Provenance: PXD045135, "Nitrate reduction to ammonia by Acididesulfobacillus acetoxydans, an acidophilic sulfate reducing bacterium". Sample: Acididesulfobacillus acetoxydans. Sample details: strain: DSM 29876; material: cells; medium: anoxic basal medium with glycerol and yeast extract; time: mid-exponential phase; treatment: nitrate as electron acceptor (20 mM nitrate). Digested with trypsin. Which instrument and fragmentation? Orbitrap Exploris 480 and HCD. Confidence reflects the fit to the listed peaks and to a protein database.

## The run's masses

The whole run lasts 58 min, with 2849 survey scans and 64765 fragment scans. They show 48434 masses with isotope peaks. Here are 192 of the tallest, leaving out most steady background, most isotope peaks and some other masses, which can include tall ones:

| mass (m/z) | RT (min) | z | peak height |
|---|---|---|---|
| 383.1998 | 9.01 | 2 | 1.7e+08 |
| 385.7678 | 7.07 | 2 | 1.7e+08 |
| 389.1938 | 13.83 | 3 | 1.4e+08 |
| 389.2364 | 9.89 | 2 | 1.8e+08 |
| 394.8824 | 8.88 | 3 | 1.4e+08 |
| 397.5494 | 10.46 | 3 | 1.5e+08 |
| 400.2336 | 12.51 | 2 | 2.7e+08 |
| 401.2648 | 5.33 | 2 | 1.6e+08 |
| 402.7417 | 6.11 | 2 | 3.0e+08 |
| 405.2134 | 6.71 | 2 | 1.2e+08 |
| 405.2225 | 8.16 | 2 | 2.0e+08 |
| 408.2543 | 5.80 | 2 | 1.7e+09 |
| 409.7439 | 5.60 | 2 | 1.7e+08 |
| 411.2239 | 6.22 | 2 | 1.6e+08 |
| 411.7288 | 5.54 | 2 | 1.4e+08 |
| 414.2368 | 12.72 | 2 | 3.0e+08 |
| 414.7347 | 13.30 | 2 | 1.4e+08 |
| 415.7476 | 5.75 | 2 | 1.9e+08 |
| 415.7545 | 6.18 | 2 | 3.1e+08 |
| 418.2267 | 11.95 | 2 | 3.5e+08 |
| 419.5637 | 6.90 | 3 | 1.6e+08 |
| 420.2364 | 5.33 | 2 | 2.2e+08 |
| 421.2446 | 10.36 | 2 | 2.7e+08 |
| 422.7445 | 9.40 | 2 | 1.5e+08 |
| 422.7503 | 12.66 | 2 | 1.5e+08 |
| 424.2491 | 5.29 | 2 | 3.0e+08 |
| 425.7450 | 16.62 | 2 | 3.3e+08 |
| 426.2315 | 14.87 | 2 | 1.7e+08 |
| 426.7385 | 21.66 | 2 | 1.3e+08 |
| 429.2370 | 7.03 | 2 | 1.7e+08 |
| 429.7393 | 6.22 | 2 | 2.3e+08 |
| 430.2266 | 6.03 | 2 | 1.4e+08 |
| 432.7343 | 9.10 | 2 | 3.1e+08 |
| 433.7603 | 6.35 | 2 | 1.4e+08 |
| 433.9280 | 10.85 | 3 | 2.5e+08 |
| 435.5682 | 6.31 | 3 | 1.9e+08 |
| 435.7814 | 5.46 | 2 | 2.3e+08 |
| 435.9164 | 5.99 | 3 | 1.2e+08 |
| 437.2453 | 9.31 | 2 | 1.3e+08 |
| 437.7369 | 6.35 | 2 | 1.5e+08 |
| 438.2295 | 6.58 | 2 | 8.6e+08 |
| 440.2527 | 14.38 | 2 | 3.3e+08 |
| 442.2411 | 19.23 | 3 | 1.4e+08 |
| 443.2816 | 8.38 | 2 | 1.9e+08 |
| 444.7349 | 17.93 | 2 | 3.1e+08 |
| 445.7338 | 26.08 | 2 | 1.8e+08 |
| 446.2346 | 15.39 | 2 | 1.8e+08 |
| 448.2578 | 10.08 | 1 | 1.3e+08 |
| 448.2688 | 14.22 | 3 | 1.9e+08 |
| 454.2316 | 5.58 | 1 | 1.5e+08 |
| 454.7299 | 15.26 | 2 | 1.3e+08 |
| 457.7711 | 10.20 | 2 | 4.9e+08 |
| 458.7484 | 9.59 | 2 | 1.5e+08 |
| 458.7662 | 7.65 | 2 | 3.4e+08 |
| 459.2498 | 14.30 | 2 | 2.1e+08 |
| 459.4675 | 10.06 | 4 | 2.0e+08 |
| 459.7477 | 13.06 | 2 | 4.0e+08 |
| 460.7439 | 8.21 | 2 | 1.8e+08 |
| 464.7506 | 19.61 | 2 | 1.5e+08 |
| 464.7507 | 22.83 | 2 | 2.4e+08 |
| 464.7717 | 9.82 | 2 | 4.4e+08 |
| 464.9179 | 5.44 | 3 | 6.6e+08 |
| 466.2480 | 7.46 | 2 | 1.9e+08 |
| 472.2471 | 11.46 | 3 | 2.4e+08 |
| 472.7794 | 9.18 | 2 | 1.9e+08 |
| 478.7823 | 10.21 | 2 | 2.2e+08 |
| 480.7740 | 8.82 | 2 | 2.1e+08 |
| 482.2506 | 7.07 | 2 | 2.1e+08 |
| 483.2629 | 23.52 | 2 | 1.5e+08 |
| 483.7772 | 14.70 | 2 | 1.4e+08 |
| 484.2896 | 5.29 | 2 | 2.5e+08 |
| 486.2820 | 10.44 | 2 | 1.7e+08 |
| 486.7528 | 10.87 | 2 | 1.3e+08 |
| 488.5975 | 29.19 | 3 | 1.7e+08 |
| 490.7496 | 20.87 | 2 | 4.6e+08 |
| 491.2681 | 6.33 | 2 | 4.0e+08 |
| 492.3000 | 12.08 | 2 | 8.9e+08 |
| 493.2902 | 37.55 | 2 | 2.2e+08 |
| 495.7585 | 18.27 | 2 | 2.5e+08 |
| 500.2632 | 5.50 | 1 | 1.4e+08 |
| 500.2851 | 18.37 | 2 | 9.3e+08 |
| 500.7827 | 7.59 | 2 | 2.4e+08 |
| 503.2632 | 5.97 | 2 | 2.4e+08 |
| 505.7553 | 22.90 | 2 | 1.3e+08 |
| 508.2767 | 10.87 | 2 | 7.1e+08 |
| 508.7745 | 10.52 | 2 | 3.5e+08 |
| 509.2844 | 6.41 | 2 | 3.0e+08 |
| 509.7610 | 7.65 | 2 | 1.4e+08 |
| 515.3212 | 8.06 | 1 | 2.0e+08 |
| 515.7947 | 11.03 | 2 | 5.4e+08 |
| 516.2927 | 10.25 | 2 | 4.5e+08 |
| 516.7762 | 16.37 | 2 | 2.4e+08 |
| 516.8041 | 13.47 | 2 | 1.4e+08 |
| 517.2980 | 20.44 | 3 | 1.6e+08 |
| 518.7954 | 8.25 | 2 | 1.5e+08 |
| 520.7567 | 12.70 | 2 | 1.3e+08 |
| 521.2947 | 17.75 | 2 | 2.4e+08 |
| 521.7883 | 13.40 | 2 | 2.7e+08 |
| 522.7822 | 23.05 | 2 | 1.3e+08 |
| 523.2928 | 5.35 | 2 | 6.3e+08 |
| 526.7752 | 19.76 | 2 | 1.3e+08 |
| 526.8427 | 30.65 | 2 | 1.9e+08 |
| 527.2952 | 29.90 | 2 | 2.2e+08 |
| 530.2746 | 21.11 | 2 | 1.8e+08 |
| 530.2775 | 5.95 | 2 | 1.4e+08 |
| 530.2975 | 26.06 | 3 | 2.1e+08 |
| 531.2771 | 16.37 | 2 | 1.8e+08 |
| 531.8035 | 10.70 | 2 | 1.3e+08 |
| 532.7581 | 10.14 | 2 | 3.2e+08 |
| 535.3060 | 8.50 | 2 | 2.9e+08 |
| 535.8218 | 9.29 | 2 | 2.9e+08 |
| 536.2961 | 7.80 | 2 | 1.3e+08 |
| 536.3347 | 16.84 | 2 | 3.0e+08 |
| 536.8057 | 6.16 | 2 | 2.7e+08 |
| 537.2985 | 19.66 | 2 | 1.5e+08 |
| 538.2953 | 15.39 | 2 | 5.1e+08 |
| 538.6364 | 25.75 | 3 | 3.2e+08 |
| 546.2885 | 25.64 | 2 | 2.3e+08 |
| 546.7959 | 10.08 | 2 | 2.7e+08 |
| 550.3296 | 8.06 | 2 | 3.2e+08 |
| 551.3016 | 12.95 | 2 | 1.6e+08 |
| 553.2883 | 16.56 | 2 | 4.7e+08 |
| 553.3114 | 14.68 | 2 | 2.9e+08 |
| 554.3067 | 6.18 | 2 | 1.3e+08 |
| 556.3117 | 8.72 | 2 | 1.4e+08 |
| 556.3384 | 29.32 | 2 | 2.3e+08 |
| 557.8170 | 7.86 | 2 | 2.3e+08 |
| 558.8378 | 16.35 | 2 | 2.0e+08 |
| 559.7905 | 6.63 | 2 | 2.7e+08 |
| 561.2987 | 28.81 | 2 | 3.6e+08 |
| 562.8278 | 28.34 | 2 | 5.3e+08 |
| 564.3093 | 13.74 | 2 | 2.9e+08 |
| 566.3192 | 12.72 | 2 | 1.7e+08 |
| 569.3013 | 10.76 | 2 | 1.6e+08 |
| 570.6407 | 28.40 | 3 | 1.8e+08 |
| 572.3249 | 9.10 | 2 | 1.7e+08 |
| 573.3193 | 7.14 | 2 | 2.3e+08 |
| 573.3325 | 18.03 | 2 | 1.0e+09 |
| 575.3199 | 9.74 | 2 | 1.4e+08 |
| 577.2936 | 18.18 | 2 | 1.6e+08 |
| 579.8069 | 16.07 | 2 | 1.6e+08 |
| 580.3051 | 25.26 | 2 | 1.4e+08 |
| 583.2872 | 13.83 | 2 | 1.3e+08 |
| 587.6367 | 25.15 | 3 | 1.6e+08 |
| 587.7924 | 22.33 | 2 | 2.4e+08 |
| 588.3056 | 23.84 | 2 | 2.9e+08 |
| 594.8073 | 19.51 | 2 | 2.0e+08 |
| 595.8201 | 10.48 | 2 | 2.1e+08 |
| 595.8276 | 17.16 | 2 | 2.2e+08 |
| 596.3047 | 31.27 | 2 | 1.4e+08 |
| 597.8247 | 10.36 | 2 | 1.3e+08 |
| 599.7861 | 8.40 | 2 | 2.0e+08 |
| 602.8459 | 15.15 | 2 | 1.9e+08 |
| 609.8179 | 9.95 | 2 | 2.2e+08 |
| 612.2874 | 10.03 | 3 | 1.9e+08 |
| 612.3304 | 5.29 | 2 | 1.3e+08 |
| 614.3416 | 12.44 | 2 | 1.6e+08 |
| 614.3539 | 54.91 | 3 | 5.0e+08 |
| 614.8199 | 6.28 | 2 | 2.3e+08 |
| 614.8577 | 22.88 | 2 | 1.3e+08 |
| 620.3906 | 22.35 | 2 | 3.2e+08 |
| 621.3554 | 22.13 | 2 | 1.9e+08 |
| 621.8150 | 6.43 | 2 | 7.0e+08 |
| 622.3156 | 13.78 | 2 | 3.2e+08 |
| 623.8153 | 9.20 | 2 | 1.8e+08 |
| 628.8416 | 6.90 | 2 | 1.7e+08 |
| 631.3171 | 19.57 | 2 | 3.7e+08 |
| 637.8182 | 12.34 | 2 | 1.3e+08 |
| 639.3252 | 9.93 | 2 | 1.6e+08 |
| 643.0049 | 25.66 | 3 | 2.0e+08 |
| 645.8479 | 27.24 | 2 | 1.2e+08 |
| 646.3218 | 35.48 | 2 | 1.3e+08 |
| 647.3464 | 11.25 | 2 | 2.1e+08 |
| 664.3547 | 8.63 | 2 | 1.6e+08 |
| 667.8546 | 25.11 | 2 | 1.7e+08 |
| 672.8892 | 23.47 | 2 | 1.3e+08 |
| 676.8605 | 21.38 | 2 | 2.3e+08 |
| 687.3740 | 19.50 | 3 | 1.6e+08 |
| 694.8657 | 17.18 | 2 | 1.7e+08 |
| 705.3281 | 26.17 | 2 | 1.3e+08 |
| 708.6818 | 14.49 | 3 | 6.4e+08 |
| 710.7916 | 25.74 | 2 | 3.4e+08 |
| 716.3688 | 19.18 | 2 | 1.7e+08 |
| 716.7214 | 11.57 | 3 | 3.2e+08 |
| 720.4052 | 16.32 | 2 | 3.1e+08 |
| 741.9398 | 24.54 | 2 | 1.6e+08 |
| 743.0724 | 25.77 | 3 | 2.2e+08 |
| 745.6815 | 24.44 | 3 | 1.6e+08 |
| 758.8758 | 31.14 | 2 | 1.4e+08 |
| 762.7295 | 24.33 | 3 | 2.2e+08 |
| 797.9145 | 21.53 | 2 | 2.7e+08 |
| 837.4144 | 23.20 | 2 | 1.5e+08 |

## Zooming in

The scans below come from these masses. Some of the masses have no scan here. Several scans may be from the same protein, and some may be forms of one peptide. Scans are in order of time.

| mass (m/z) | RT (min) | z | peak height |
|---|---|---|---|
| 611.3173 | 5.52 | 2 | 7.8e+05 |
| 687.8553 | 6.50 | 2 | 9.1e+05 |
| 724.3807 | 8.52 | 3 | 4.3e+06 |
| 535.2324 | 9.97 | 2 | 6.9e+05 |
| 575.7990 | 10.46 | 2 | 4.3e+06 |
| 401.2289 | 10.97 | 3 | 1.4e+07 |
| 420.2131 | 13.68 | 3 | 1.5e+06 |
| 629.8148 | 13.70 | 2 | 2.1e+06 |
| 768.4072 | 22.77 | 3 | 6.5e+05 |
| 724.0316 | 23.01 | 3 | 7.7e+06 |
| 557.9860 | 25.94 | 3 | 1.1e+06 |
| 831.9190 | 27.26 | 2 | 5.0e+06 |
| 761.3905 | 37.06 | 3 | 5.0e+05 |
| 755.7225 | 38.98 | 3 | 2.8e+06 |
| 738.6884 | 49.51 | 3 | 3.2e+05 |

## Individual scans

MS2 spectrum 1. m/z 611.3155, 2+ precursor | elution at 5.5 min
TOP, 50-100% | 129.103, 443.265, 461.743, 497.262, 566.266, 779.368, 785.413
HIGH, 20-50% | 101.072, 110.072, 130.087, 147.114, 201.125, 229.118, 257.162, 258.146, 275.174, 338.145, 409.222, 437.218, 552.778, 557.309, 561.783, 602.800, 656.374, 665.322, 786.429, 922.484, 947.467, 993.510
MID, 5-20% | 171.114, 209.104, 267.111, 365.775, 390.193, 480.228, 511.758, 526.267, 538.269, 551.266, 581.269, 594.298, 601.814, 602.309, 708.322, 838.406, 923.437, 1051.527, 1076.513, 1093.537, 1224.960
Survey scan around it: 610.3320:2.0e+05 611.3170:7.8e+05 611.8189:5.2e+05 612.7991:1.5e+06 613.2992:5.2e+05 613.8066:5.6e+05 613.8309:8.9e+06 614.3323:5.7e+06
Call: VEAHEVNPAQK (high)
Protein: Efflux transporter, RND family, MFP subunit (DEACI_0228, A0A8S0WDV8)
Peak assignments:
* 129.103 = y1-H2O
* 461.743 = y8(2+)
* 497.262 = y9(2+)
* 779.368 = b7
* 785.413 = y7
* 443.265 = y4
* 566.266 = b5
* 110.072 = immonium H
* 147.114 = y1
* 656.374 = y6
* 561.783 = y10(2+)
* 947.467 = b9
* 437.218 = b4
* 409.222 = a4
* 993.510 = y9
* 602.800 = precursor-NH3(2+)
* 201.125 = a2
* 258.146 = y2-NH3
* 257.162 = y2-H2O
* 229.118 = b2
* 922.484 = y8
* 552.778 = y10-H2O(2+)
* 275.174 = y2
* 101.072 = immonium Q
* 557.309 = y5
* 665.322 = b6
* 338.145 = internal-EAH
* 130.087 = y1-NH3
* 602.309 = precursor-H2O(2+)
* 209.104 = internal-AH
* 390.193 = b7(2+)
* 538.269 = b10(2+)
* 267.111 = internal-HE

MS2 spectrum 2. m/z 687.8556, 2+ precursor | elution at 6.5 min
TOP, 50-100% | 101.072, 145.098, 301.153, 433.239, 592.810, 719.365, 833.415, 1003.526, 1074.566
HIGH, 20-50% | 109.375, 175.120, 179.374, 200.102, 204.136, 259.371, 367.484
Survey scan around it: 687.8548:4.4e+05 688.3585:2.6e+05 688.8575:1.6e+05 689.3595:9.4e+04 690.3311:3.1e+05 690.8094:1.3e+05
Call: TAQAGLNSAQTQGK (fairly high)
Protein: Efflux transporter, RND family, MFP subunit (DEACI_0228, A0A8S0WDV8)
Peak assignments:
* 1003.526 = y10
* 101.072 = immonium Q
* 833.415 = y8
* 1074.566 = y11
* 592.810 = y12-H2O(2+)
* 719.365 = y7
* 301.153 = b3
* 145.098 = a2
* 433.239 = y4
* 200.102 = internal-AQ
* 204.136 = y2

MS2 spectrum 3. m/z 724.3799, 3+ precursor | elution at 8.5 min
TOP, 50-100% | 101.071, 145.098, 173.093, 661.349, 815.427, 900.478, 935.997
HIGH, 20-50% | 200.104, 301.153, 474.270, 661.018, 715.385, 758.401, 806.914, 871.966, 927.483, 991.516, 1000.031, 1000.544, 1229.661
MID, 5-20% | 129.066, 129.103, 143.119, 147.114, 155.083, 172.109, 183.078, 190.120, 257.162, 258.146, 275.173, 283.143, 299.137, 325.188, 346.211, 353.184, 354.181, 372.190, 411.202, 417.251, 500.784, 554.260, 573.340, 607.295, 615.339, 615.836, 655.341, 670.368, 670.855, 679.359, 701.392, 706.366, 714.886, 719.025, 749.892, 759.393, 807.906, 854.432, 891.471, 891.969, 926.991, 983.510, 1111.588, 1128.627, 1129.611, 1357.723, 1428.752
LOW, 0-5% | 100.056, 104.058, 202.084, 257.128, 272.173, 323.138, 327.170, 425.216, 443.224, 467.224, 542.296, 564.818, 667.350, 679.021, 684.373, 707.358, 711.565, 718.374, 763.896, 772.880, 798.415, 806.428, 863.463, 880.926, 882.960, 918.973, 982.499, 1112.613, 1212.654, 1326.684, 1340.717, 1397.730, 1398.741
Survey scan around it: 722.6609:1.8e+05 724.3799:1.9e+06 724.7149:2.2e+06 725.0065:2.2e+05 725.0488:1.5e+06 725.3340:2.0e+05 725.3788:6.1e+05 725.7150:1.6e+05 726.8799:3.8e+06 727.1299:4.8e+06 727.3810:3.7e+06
Call: TAQAGLNSAQTQGKNQVGAAQK (high)
Protein: Efflux transporter, RND family, MFP subunit (DEACI_0228, A0A8S0WDV8)
Peak assignments:
* 101.071 = immonium Q
* 900.478 = y18(2+)
* 935.997 = y19(2+)
* 145.098 = a2
* 173.093 = b2
* 301.153 = b3
* 474.270 = y5
* 758.401 = y15(2+)
* 200.104 = internal-AQ
* 991.516 = y20-NH3(2+)
* 927.483 = y19-NH3(2+)
* 1000.031 = y20(2+)
* 715.385 = y14(2+) M+1
* 1229.661 = y12
* 806.914 = y16-NH3(2+)
* 871.966 = y17(2+)
* 346.211 = y3
* 372.190 = b4
* 891.969 = y18-NH3(2+)
* 679.359 = y13(2+)
* 573.340 = y6
* 714.886 = y14(2+)
* 670.855 = y13-NH3(2+)
* 1128.627 = y11
* 275.173 = y2
* 129.103 = y1-H2O
* 615.836 = y12(2+) M+1
* 615.339 = y12(2+)
* 172.109 = internal-AQ-CO
* 1357.723 = y13
* 701.392 = y7
* 926.991 = y19-H2O(2+)
* 417.251 = y4
* 891.471 = y18-H2O(2+)
* 749.892 = y15-NH3(2+)
* 257.162 = y2-H2O
* 155.083 = b2-H2O
* 354.181 = b4-H2O
* 706.366 = y14-NH3(2+)
* 500.784 = y10(2+)
* 147.114 = y1
* 258.146 = y2-NH3
* 1111.588 = y11-NH3
* 129.066 = internal-AG
* 670.368 = y13-H2O(2+)
* 283.143 = b3-H2O
* 1428.752 = y14
* 411.202 = b5-H2O
* 718.374 = precursor-H2O(3+)
* 684.373 = y7-NH3
* 806.428 = y16-H2O(2+)
* 1212.654 = y12-NH3
* 863.463 = y17-NH3(2+)
* 257.128 = internal-QAG
* 798.415 = y8-NH3
* 202.084 = internal-NS
* 564.818 = y11(2+)
* 542.296 = b6

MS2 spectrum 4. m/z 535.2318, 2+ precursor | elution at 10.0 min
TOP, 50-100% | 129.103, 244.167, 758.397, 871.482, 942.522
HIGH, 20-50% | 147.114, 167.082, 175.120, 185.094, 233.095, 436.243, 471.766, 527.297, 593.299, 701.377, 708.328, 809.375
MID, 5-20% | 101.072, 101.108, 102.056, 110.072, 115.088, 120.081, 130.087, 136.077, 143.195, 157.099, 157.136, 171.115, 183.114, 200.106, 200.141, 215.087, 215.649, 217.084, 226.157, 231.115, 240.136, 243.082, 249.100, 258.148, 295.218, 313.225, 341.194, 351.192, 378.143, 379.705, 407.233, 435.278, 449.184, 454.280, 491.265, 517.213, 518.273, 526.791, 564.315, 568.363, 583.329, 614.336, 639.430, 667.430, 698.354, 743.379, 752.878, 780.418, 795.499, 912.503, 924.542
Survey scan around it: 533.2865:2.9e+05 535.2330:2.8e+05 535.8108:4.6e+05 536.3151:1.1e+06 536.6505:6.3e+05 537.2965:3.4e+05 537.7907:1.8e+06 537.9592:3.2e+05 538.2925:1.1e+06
Call: EMTDGEYPK (high)
Protein: 6-hydroxymethylpterin diphosphokinase MptE-like (DEACI_2056, A0A8S0WI92)
Peak assignments:
* 129.103 = y1-H2O
* 244.167 = y2
* 809.375 = y7
* 708.328 = y6
* 147.114 = y1
* 593.299 = y5
* 233.095 = a2
* 407.233 = y3
* 136.077 = immonium Y
* 130.087 = y1-NH3
* 101.108 = immonium K
* 243.082 = b2-H2O
* 226.157 = y2-H2O
* 102.056 = a1
Further peaks fit a co-eluting peptide: KAIGHEFIR, charge 2, m/z 535.81; its peaks: y1 175.120, b2 200.141, b3 313.225, y3 435.278, y5 701.377, y6 758.397, y7 871.482, y8 942.522

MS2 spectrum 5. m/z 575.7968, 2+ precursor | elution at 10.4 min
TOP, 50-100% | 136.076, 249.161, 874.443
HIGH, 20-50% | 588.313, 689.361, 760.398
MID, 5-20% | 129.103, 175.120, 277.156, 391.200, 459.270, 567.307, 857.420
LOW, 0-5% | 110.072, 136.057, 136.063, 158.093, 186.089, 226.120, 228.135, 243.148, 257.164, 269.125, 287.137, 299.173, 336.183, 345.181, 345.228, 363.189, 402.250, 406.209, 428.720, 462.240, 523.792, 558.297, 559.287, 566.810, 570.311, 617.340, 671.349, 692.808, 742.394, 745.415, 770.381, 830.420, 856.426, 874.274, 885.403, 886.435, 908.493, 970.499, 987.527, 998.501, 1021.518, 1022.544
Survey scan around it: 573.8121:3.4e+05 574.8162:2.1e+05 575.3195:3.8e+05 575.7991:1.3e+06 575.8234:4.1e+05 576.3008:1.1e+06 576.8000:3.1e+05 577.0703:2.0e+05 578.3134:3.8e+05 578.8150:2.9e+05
Call: YINATEGGAVR (high)
Protein: 6-hydroxymethylpterin diphosphokinase MptE-like (DEACI_2056, A0A8S0WI92)
Peak assignments:
* 874.443 = y9
* 249.161 = a2
* 136.076 = immonium Y
* 689.361 = y7
* 760.398 = y8
* 588.313 = y6
* 459.270 = y5
* 277.156 = b2
* 391.200 = b3
* 857.420 = y9-NH3
* 175.120 = y1
* 987.527 = y10
* 158.093 = y1-NH3
* 186.089 = internal-NA
* 856.426 = y9-H2O
* 462.240 = b4
* 742.394 = y8-H2O
* 228.135 = internal-IN
* 402.250 = y4
* 428.720 = y9-H2O(2+)
* 269.125 = internal-NAT-H2O
* 287.137 = internal-NAT
* 970.499 = y10-NH3
* 299.173 = internal-INA
* 336.183 = y7-H2O(2+)
* 257.164 = y2-NH3
* 671.349 = y7-H2O
* 345.181 = y7(2+)
* 345.228 = y3

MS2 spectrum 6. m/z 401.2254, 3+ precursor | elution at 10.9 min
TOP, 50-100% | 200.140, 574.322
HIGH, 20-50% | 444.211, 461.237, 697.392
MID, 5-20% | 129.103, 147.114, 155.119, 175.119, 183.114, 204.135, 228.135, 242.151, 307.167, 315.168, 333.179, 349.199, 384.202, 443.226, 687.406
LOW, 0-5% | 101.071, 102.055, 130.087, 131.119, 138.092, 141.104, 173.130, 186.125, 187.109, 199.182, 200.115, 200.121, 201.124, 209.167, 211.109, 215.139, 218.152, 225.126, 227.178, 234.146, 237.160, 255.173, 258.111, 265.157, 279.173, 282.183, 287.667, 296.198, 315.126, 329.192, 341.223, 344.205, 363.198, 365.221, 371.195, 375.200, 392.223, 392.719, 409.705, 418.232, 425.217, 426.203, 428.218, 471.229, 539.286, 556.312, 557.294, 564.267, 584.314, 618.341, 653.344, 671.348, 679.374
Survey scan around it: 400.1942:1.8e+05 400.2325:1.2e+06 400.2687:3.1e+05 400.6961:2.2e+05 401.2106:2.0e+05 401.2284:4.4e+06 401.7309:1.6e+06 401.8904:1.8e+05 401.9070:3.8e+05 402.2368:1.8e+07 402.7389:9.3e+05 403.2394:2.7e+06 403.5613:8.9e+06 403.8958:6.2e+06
Call: QREGLSLAEAK (fairly high)
Protein: 6-hydroxymethylpterin diphosphokinase MptE-like (DEACI_2056, A0A8S0WI92)
Peak assignments:
* 200.140 = y2-H2O
* 384.202 = b7-NH3(2+)
* 129.103 = y1-H2O
* 147.114 = y1
* 471.229 = b4
* 418.232 = y4
* 130.087 = y1-NH3
* 584.314 = b5
* 618.341 = y6
* 218.152 = y2
* 101.071 = a1
* 102.055 = immonium E
* 671.348 = b6
* 201.124 = y2-NH3
* 392.719 = b7(2+)
* 653.344 = b6-H2O

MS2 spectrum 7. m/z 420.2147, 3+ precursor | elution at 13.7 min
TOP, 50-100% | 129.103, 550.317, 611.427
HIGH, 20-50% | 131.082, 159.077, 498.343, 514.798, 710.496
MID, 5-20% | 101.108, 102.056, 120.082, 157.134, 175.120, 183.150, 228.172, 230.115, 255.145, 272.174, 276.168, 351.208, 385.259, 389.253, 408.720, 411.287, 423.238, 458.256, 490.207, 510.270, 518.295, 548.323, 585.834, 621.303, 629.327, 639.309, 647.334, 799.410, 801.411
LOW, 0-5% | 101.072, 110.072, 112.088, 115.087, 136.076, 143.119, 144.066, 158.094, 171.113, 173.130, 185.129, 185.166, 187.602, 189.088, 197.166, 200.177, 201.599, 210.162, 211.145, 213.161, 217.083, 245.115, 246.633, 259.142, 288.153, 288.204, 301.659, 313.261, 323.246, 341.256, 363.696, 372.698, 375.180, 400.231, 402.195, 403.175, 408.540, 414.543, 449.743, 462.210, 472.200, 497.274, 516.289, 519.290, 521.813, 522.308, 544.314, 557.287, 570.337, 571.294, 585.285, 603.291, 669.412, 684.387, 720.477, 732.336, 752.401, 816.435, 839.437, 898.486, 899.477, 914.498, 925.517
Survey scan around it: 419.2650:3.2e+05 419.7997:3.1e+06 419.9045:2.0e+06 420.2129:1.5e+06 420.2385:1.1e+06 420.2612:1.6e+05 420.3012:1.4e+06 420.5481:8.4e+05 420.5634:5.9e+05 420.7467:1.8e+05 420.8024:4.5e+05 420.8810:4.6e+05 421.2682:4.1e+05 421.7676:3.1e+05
Call: QGPHSLESFTR (fairly high)
Protein: 3-hydroxyacyl-CoA dehydrogenase type-2 (DEACI_1945, A0A8S0WY48)
Peak assignments:
* 175.120 = y1
* 510.270 = y4
* 276.168 = y2
* 102.056 = immonium E
* 639.309 = y5
* 490.207 = b5-NH3
* 423.238 = y3
* 255.145 = a3
* 621.303 = y5-H2O
* 120.082 = immonium F
* 603.291 = b6-NH3
* 839.437 = y7
* 245.115 = b5-H2O(2+)
* 402.195 = b4-H2O
* 375.180 = b7(2+)
* 403.175 = b4-NH3
* 101.072 = a1
* 259.142 = y2-NH3
* 110.072 = immonium H
* 201.599 = b4-H2O(2+)
* 414.543 = precursor-NH3(3+)
* 158.094 = a2
* 112.088 = immonium R-NH3
* 246.633 = y4-H2O(2+)
* 752.401 = y6
* 732.336 = b7-NH3
* 301.659 = b6-H2O(2+)
Further peaks fit a co-eluting peptide: KVLILPR, charge 2, m/z 419.80; its peaks: b2 228.172, y2 272.174, b3 341.256, y3 385.259, y4 498.343, y5 611.427, y6 710.496

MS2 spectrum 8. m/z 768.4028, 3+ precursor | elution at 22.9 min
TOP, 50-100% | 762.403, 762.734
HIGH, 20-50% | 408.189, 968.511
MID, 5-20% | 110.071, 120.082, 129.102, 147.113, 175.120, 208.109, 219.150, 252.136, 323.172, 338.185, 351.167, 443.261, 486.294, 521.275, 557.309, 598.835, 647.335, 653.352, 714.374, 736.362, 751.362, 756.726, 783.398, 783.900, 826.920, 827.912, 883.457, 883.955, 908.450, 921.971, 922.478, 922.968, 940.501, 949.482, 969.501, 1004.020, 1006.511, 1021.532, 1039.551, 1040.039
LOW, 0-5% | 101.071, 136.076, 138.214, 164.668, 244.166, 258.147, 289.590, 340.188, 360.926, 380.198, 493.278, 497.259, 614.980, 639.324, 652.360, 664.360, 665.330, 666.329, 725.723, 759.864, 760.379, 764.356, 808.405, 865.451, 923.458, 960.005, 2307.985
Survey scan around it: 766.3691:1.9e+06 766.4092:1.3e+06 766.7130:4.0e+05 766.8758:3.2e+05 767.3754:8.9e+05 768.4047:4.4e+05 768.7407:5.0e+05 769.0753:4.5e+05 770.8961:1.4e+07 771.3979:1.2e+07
Against scan 1, this peptide measures about 1081.57 Da heavier. Recurring here: scan 1's y1, y4, y5, y8 and y9(2+).
Call: QPAAGLLSGMRVEAHEVNPAQK (high)
Protein: Efflux transporter, RND family, MFP subunit (DEACI_0228, A0A8S0WDV8)
Peak assignments:
* 762.734 = precursor-NH3(3+)
* 762.403 = precursor-H2O(3+)
* 968.511 = y18(2+)
* 408.189 = b5-NH3
* 883.955 = y16(2+) M+1
* 826.920 = y15(2+)
* 922.478 = y8
* 883.457 = y16(2+)
* 129.102 = y1-H2O
* 443.261 = y4
* 921.971 = b18-H2O(2+)
* 1006.511 = b20-NH3(2+)
* 208.109 = b2-H2O
* 647.335 = b13-NH3(2+)
* 351.167 = b4-NH3
* 110.071 = immonium H
* 783.900 = y14(2+) M+1
* 521.275 = b6-NH3
* 557.309 = y5
* 1039.551 = y20(2+)
* 147.113 = y1
* 783.398 = y14(2+)
* 1004.020 = y19(2+)
* 725.723 = y21(3+)
* 960.005 = y18-NH3(2+)
* 865.451 = b17-NH3(2+)
* 101.071 = a1
* 258.147 = y2-NH3
* 497.259 = y9(2+)

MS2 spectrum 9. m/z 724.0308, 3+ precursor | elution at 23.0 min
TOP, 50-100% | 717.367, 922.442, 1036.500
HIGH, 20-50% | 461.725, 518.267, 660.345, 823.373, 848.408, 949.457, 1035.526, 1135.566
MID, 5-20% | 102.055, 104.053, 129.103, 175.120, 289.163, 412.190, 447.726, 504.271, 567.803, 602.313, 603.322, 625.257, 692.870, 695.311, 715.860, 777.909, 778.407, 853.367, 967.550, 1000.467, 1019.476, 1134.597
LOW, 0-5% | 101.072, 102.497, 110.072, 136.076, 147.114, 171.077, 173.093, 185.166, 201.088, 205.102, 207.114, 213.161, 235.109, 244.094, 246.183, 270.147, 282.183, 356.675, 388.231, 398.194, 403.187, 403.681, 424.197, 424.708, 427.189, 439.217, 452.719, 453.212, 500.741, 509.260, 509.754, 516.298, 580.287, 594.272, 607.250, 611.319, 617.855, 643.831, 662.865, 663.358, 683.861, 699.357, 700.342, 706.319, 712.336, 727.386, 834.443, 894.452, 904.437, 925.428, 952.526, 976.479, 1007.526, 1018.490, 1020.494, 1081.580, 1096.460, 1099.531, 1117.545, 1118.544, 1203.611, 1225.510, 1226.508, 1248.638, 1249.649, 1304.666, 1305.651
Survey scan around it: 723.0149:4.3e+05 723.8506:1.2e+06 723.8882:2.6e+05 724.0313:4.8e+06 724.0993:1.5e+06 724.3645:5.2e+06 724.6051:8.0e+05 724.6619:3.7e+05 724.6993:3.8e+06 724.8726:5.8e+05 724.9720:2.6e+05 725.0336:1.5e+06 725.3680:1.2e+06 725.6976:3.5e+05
Call: TGAGHGVDQVLVSTMGGSQVNR (high)
Protein: Non-specific lipid-transfer protein (DEACI_1605, A0A8S0WFD8)
Peak assignments:
* 717.367 = y7
* 922.442 = b10
* 461.725 = b10(2+)
* 1035.526 = b11
* 848.408 = y8
* 823.373 = b9
* 518.267 = b11(2+)
* 1135.566 = y11
* 660.345 = y6
* 949.457 = y9
* 412.190 = b9(2+)
* 1134.597 = b12
* 567.803 = b12(2+)
* 603.322 = y5
* 104.053 = immonium M
* 289.163 = y2
* 695.311 = b8
* 175.120 = y1
* 602.313 = b13-H2O(2+)
* 509.754 = b11-NH3(2+)
* 894.452 = a10
* 509.260 = b11-H2O(2+)
* 403.187 = b9-H2O(2+)
* 213.161 = internal-VL
* 580.287 = b7
* 388.231 = y3
* 700.342 = y7-NH3
* 185.166 = internal-VL-CO
* 904.437 = b10-H2O
* 403.681 = b9-NH3(2+)
* 453.212 = b10-NH3(2+)
* 452.719 = b10-H2O(2+)
* 424.708 = y8(2+)
* 611.319 = b13(2+)
* 1249.649 = y12 M+1
* 1248.638 = y12
* 699.357 = y7-H2O
* 424.197 = b5
* 101.072 = immonium Q
* 1007.526 = a11
* 244.094 = internal-DQ
* 1203.611 = b13-H2O
* 110.072 = immonium H
* 1305.651 = b14-NH3
* 1304.666 = b14-H2O
Further peaks fit a co-eluting peptide: VHDGDTVEAGDELTEGSVNPHDMLKVK, charge 4, m/z 723.85; its peaks: y1 147.114, y2 246.183, b6 625.257, b8 853.367, y8 967.550, b11 1096.460, b12 1225.510

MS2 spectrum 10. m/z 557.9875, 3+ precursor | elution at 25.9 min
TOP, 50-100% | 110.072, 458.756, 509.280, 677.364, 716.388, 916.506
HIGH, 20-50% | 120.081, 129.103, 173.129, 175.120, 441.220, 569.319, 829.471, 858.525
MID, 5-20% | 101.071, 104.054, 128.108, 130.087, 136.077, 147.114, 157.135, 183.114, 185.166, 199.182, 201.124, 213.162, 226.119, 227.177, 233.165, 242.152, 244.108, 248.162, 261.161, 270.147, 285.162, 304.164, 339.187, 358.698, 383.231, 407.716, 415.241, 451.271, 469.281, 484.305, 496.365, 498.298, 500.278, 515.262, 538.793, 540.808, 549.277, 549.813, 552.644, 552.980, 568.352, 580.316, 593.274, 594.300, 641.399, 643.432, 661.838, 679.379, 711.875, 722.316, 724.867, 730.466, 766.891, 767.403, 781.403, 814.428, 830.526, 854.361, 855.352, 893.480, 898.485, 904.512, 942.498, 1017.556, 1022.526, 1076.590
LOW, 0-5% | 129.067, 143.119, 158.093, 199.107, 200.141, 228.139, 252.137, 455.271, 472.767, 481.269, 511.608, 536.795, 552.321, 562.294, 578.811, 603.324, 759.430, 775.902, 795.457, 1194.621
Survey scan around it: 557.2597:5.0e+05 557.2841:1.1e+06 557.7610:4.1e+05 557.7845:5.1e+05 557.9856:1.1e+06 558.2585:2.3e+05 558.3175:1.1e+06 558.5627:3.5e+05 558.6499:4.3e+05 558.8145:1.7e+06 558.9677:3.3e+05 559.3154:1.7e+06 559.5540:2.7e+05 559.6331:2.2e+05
Call: RLLLFSQHPEYLR (high)
Protein: 6-hydroxymethylpterin diphosphokinase MptE-like (DEACI_2056, A0A8S0WI92)
Peak assignments:
* 677.364 = y5
* 110.072 = immonium H
* 858.525 = b7
* 175.120 = y1
* 120.081 = immonium F
* 101.071 = immonium Q
* 830.526 = a7
* 339.187 = y5(2+)
* 496.365 = b4
* 643.432 = b5
* 814.428 = y6
* 730.466 = b6
* 580.316 = y4
* 136.077 = immonium Y
* 451.271 = y3
* 498.298 = b8(2+)
* 515.262 = y8(2+)
* 407.716 = y6(2+)
* 942.498 = y7
* 562.294 = y4-H2O
* 158.093 = y1-NH3
Further peaks fit a co-eluting peptide: LAGGVAVIQVGAATETEMKEKK, charge 4, m/z 558.31; its peaks: y1 147.114, b3 242.152, b6 469.281, b7 568.352, y7 893.480, y8 1022.526

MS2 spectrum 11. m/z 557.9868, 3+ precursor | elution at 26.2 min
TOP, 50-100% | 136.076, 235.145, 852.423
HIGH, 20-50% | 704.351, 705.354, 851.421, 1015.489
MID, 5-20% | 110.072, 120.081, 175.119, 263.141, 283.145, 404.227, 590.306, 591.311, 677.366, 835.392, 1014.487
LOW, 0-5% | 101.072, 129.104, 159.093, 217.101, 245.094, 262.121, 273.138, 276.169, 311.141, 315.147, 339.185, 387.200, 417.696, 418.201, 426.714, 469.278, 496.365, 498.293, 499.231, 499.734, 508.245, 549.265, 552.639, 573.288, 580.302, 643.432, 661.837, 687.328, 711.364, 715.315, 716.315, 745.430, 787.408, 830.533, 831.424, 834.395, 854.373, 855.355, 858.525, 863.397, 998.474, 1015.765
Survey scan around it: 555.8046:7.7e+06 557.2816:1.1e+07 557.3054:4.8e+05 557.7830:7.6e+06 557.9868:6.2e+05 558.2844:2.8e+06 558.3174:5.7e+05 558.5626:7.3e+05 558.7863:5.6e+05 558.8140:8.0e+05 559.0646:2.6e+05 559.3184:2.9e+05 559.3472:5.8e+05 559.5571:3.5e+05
Same precursor as scan 10 and at about the same time. Shared peaks include scan 10's b4, b5, b7, b8(2+), y1, y4, y5 and y5(2+).
Call: RLLLFSQHPEYLR (high)
Protein: 6-hydroxymethylpterin diphosphokinase MptE-like (DEACI_2056, A0A8S0WI92)
Peak assignments:
* 136.076 = immonium Y
* 120.081 = immonium F
* 677.366 = y5
* 175.119 = y1
* 110.072 = immonium H
* 858.525 = b7
* 339.185 = y5(2+)
* 101.072 = immonium Q
* 496.365 = b4
* 643.432 = b5
* 498.293 = b8(2+)
* 580.302 = y4
* 830.533 = a7
Further peaks fit a co-eluting peptide: VYFNWQTR, charge 2, m/z 557.28; its peaks: b2 263.141, y2 276.169, y3 404.227, y4 590.306, y5 704.351, y6 851.421, y7 1014.487

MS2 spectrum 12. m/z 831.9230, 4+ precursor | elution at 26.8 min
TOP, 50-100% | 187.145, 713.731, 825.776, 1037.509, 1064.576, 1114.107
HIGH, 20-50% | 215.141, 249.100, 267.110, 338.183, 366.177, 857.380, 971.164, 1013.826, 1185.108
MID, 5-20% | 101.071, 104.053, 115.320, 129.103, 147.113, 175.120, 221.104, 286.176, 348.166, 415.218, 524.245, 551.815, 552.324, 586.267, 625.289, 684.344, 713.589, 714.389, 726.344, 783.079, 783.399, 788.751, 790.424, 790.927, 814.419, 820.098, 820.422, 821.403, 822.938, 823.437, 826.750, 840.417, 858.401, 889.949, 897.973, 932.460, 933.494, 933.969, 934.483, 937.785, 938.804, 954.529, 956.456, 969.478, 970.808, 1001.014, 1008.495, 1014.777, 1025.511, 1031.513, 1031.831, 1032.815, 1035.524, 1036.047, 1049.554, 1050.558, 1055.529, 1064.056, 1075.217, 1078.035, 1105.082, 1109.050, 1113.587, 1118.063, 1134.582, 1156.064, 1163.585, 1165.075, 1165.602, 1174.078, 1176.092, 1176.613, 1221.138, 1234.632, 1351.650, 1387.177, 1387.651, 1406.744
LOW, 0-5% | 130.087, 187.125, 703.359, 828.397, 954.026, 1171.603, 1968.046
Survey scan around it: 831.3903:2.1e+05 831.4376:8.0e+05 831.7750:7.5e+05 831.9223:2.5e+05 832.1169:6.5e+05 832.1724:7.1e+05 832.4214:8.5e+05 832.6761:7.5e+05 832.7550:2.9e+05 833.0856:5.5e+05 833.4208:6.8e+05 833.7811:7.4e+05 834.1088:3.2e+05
Call: TLAEVQSERPLYPVRDIEGNTVMTTADYR (high)
Protein: 6-hydroxymethylpterin diphosphokinase MptE-like (DEACI_2056, A0A8S0WI92)
Peak assignments:
* 1037.509 = y27(3+)
* 187.145 = a2
* 338.183 = y2
* 215.141 = b2
* 857.380 = y7
* 1013.826 = y26(3+)
* 1185.108 = b21(2+)
* 726.344 = y6
* 823.437 = b22(3+)
* 1176.613 = b21-NH3(2+)
* 1176.092 = b21-H2O(2+)
* 840.417 = b8-H2O
* 937.785 = y24(3+)
* 970.808 = y25(3+)
* 1134.582 = b20(2+)
* 625.289 = y5
* 286.176 = b3
* 1234.632 = b22(2+)
* 956.456 = y8
* 415.218 = b4
* 175.120 = y1
* 586.267 = y10(2+)
* 104.053 = immonium M
* 101.071 = immonium Q
* 524.245 = y4
* 1075.217 = y28(3+)
* 1156.064 = y20(2+)
* 934.483 = b25(3+)
* 969.478 = y17(2+)
* 1968.046 = b17

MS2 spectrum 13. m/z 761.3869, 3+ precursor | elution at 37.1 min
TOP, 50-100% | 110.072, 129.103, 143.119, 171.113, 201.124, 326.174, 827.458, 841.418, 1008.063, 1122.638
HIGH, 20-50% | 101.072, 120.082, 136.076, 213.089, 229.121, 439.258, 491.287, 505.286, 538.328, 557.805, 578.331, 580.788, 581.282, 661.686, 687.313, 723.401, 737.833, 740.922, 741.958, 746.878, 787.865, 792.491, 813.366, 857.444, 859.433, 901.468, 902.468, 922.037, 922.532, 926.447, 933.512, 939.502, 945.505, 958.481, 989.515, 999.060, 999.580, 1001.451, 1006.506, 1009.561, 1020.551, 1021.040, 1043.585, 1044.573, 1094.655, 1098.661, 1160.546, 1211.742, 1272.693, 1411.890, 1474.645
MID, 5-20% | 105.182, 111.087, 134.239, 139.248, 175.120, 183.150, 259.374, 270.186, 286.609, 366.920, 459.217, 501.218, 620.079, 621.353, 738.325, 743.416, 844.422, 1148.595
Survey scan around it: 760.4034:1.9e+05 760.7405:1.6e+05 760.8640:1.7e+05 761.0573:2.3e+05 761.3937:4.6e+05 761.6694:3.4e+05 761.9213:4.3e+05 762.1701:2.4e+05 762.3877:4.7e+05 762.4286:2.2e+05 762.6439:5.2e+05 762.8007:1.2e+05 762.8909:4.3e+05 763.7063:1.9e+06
Call: GIVPDLLVTLDGSPMNAEHM[Oxidation]R with an M+1 precursor (medium); or GIVPDLLVTLDGSPMNAEH[Oxidation]MR with an M+1 precursor (very low)
These differ only in where the modification sits.
Protein: 6-hydroxymethylpterin diphosphokinase MptE-like (DEACI_2056, A0A8S0WI92), if the peptide is right
Peak assignments, taking the likeliest candidate:
* 171.113 = b2
* 143.119 = a2
* 110.072 = immonium H
* 1001.451 = y8
* 1006.506 = y18(2+)
* 687.313 = y12(2+)
* 1474.645 = y13
* 737.833 = y13(2+)
* 175.120 = y1
* 501.218 = y8(2+)
* 459.217 = y3
* 270.186 = b3

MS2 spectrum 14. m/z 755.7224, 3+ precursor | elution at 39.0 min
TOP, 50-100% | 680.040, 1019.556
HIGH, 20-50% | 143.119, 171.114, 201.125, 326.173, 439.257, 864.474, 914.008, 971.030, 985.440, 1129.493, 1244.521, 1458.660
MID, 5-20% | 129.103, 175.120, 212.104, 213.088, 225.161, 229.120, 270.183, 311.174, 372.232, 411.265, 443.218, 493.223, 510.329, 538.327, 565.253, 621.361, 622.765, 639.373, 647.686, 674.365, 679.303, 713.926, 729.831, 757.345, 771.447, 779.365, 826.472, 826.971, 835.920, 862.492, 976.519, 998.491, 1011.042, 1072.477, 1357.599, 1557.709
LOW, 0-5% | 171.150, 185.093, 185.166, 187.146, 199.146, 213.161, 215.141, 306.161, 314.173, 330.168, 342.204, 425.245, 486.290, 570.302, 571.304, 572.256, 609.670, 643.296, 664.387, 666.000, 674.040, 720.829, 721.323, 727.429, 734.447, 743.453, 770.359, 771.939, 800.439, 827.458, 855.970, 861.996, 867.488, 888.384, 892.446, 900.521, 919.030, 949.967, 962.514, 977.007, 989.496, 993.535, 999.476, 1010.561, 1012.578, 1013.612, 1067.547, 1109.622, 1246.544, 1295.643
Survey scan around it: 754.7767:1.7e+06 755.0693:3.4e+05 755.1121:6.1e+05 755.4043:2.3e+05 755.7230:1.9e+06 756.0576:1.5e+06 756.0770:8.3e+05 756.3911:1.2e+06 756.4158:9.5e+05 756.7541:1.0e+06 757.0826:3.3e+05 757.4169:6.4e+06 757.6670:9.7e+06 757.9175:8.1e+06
Call: GIVPDLLVTLDGSPMNAEHMR (high)
Protein: 6-hydroxymethylpterin diphosphokinase MptE-like (DEACI_2056, A0A8S0WI92)
Peak assignments:
* 985.440 = y8
* 326.173 = internal-PDL
* 171.114 = b2
* 143.119 = a2
* 439.257 = internal-PDLL
* 1244.521 = y11
* 1129.493 = y10
* 1458.660 = y13
* 493.223 = y8(2+)
* 729.831 = y13(2+)
* 998.491 = y18(2+)
* 538.327 = internal-PDLLV
* 1357.599 = y12
* 779.365 = y14(2+)
* 757.345 = y6
* 270.183 = b3
* 1557.709 = y14
* 443.218 = y3
* 175.120 = y1
* 565.253 = y10(2+)
* 639.373 = internal-PDLLVT
* 679.303 = y12(2+)
* 622.765 = y11(2+)
* 1072.477 = y9
* 888.384 = y7
* 666.000 = y18(3+)
* 342.204 = internal-DLL
* 572.256 = y4
* 892.446 = y16(2+)
* 643.296 = y5
* 770.359 = y14-H2O(2+)
* 330.168 = internal-TLD
* 306.161 = y2
* 989.496 = y18-H2O(2+)
* 721.323 = y13-NH3(2+)
* 949.967 = y17(2+)
* 720.829 = y13-H2O(2+)

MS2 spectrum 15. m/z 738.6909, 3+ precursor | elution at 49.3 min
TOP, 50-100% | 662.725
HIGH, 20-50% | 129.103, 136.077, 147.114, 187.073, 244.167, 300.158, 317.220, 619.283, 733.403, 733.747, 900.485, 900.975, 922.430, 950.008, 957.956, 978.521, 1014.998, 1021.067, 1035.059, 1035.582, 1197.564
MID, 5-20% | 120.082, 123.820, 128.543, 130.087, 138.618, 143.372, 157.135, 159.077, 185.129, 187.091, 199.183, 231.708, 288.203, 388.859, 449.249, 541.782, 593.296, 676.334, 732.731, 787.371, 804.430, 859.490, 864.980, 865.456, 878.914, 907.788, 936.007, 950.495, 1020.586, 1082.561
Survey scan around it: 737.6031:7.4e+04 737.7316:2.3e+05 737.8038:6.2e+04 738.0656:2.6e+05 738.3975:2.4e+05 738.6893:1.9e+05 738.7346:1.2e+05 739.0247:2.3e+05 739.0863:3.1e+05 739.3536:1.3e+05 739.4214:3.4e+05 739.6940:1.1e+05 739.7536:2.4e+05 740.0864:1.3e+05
Against scan 4, the neutral mass is about 1144.60 Da heavier. Recurring here: that scan's y1, y2 and y5.
Call: DALASMESVLKEMTDGEYPK (fairly high)
Protein: 6-hydroxymethylpterin diphosphokinase MptE-like (DEACI_2056, A0A8S0WI92)
Peak assignments:
* 922.430 = y16(2+)
* 187.073 = b2
* 957.956 = y17(2+)
* 244.167 = y2
* 300.158 = b3
* 147.114 = y1
* 136.077 = immonium Y
* 129.103 = y1-H2O
* 1197.564 = y10
* 130.087 = y1-NH3
* 159.077 = a2
* 593.296 = y5
* 878.914 = y15(2+)

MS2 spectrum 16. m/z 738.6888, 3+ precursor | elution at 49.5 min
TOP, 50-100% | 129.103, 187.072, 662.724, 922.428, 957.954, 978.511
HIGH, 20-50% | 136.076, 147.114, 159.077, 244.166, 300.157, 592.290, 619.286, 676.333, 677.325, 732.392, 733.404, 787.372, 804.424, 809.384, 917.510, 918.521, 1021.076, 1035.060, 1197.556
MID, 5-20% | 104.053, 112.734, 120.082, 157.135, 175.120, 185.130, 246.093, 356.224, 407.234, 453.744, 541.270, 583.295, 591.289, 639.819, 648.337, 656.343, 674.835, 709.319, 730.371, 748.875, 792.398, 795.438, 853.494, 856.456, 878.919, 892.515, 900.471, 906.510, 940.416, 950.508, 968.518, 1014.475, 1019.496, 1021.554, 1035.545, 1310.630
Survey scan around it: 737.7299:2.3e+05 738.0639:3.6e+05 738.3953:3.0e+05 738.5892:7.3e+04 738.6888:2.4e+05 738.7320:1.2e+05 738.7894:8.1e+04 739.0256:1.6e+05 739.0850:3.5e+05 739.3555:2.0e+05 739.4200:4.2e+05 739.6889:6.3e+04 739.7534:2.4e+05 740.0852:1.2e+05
Same precursor as scan 15 and at about the same time. Shared peaks include scan 15's b2, b3, y1, y2, y10, y15(2+), y16(2+) and y17(2+).
Call: DALASMESVLKEMTDGEYPK (high)
Protein: 6-hydroxymethylpterin diphosphokinase MptE-like (DEACI_2056, A0A8S0WI92)
Peak assignments:
* 957.954 = y17(2+)
* 187.072 = b2
* 129.103 = y1-H2O
* 922.428 = y16(2+)
* 136.076 = immonium Y
* 244.166 = y2
* 300.157 = b3
* 159.077 = a2
* 147.114 = y1
* 1197.556 = y10
* 809.384 = y7
* 878.919 = y15(2+)
* 1310.630 = y11
* 104.053 = immonium M
* 940.416 = y8
* 748.875 = y13(2+)
* 407.234 = y3

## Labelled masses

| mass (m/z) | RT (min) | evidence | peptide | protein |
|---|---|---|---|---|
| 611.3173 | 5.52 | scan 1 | VEAHEVNPAQK | Efflux transporter, RND family, MFP subunit (A0A8S0WDV8) |
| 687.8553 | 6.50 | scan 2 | TAQAGLNSAQTQGK | Efflux transporter, RND family, MFP subunit (A0A8S0WDV8) |
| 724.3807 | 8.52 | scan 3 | TAQAGLNSAQTQGKNQVGAAQK | Efflux transporter, RND family, MFP subunit (A0A8S0WDV8) |
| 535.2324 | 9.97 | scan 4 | EMTDGEYPK | 6-hydroxymethylpterin diphosphokinase MptE-like (A0A8S0WI92) |
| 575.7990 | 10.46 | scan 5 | YINATEGGAVR | 6-hydroxymethylpterin diphosphokinase MptE-like (A0A8S0WI92) |
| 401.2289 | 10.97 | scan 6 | QREGLSLAEAK | 6-hydroxymethylpterin diphosphokinase MptE-like (A0A8S0WI92) |
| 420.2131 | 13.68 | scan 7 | QGPHSLESFTR | 3-hydroxyacyl-CoA dehydrogenase type-2 (A0A8S0WY48) |
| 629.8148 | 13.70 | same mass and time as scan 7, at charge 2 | QGPHSLESFTR | 3-hydroxyacyl-CoA dehydrogenase type-2 (A0A8S0WY48) |
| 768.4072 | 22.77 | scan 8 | QPAAGLLSGMRVEAHEVNPAQK | Efflux transporter, RND family, MFP subunit (A0A8S0WDV8) |
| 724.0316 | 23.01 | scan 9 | TGAGHGVDQVLVSTMGGSQVNR | Non-specific lipid-transfer protein (A0A8S0WFD8) |
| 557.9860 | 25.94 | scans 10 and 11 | RLLLFSQHPEYLR | 6-hydroxymethylpterin diphosphokinase MptE-like (A0A8S0WI92) |
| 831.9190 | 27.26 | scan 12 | TLAEVQSERPLYPVRDIEGNTVMTTADYR | 6-hydroxymethylpterin diphosphokinase MptE-like (A0A8S0WI92) |
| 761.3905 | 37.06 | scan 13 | GIVPDLLVTLDGSPMNAEHM[Oxidation]R with an M+1 precursor (uncertain) | 6-hydroxymethylpterin diphosphokinase MptE-like (A0A8S0WI92), if the peptide is right |
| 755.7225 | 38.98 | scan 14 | GIVPDLLVTLDGSPMNAEHMR | 6-hydroxymethylpterin diphosphokinase MptE-like (A0A8S0WI92) |
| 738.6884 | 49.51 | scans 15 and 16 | DALASMESVLKEMTDGEYPK | 6-hydroxymethylpterin diphosphokinase MptE-like (A0A8S0WI92) |

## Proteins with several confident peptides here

- Scans 1, 2, 3 and 8: 4 peptides of Efflux transporter, RND family, MFP subunit (DEACI_0228, A0A8S0WDV8). These scans cover residues 134-155 and 489-510 of its 595 residues.
- Scans 4, 5, 6, 10, 11, 12, 14, 15 and 16: 7 peptides of 6-hydroxymethylpterin diphosphokinase MptE-like (DEACI_2056, A0A8S0WI92). These scans cover residues 67-77, 106-118, 276-296, 398-426, 443-453 and 617-636 of its 656 residues. Scan 13 may belong here too.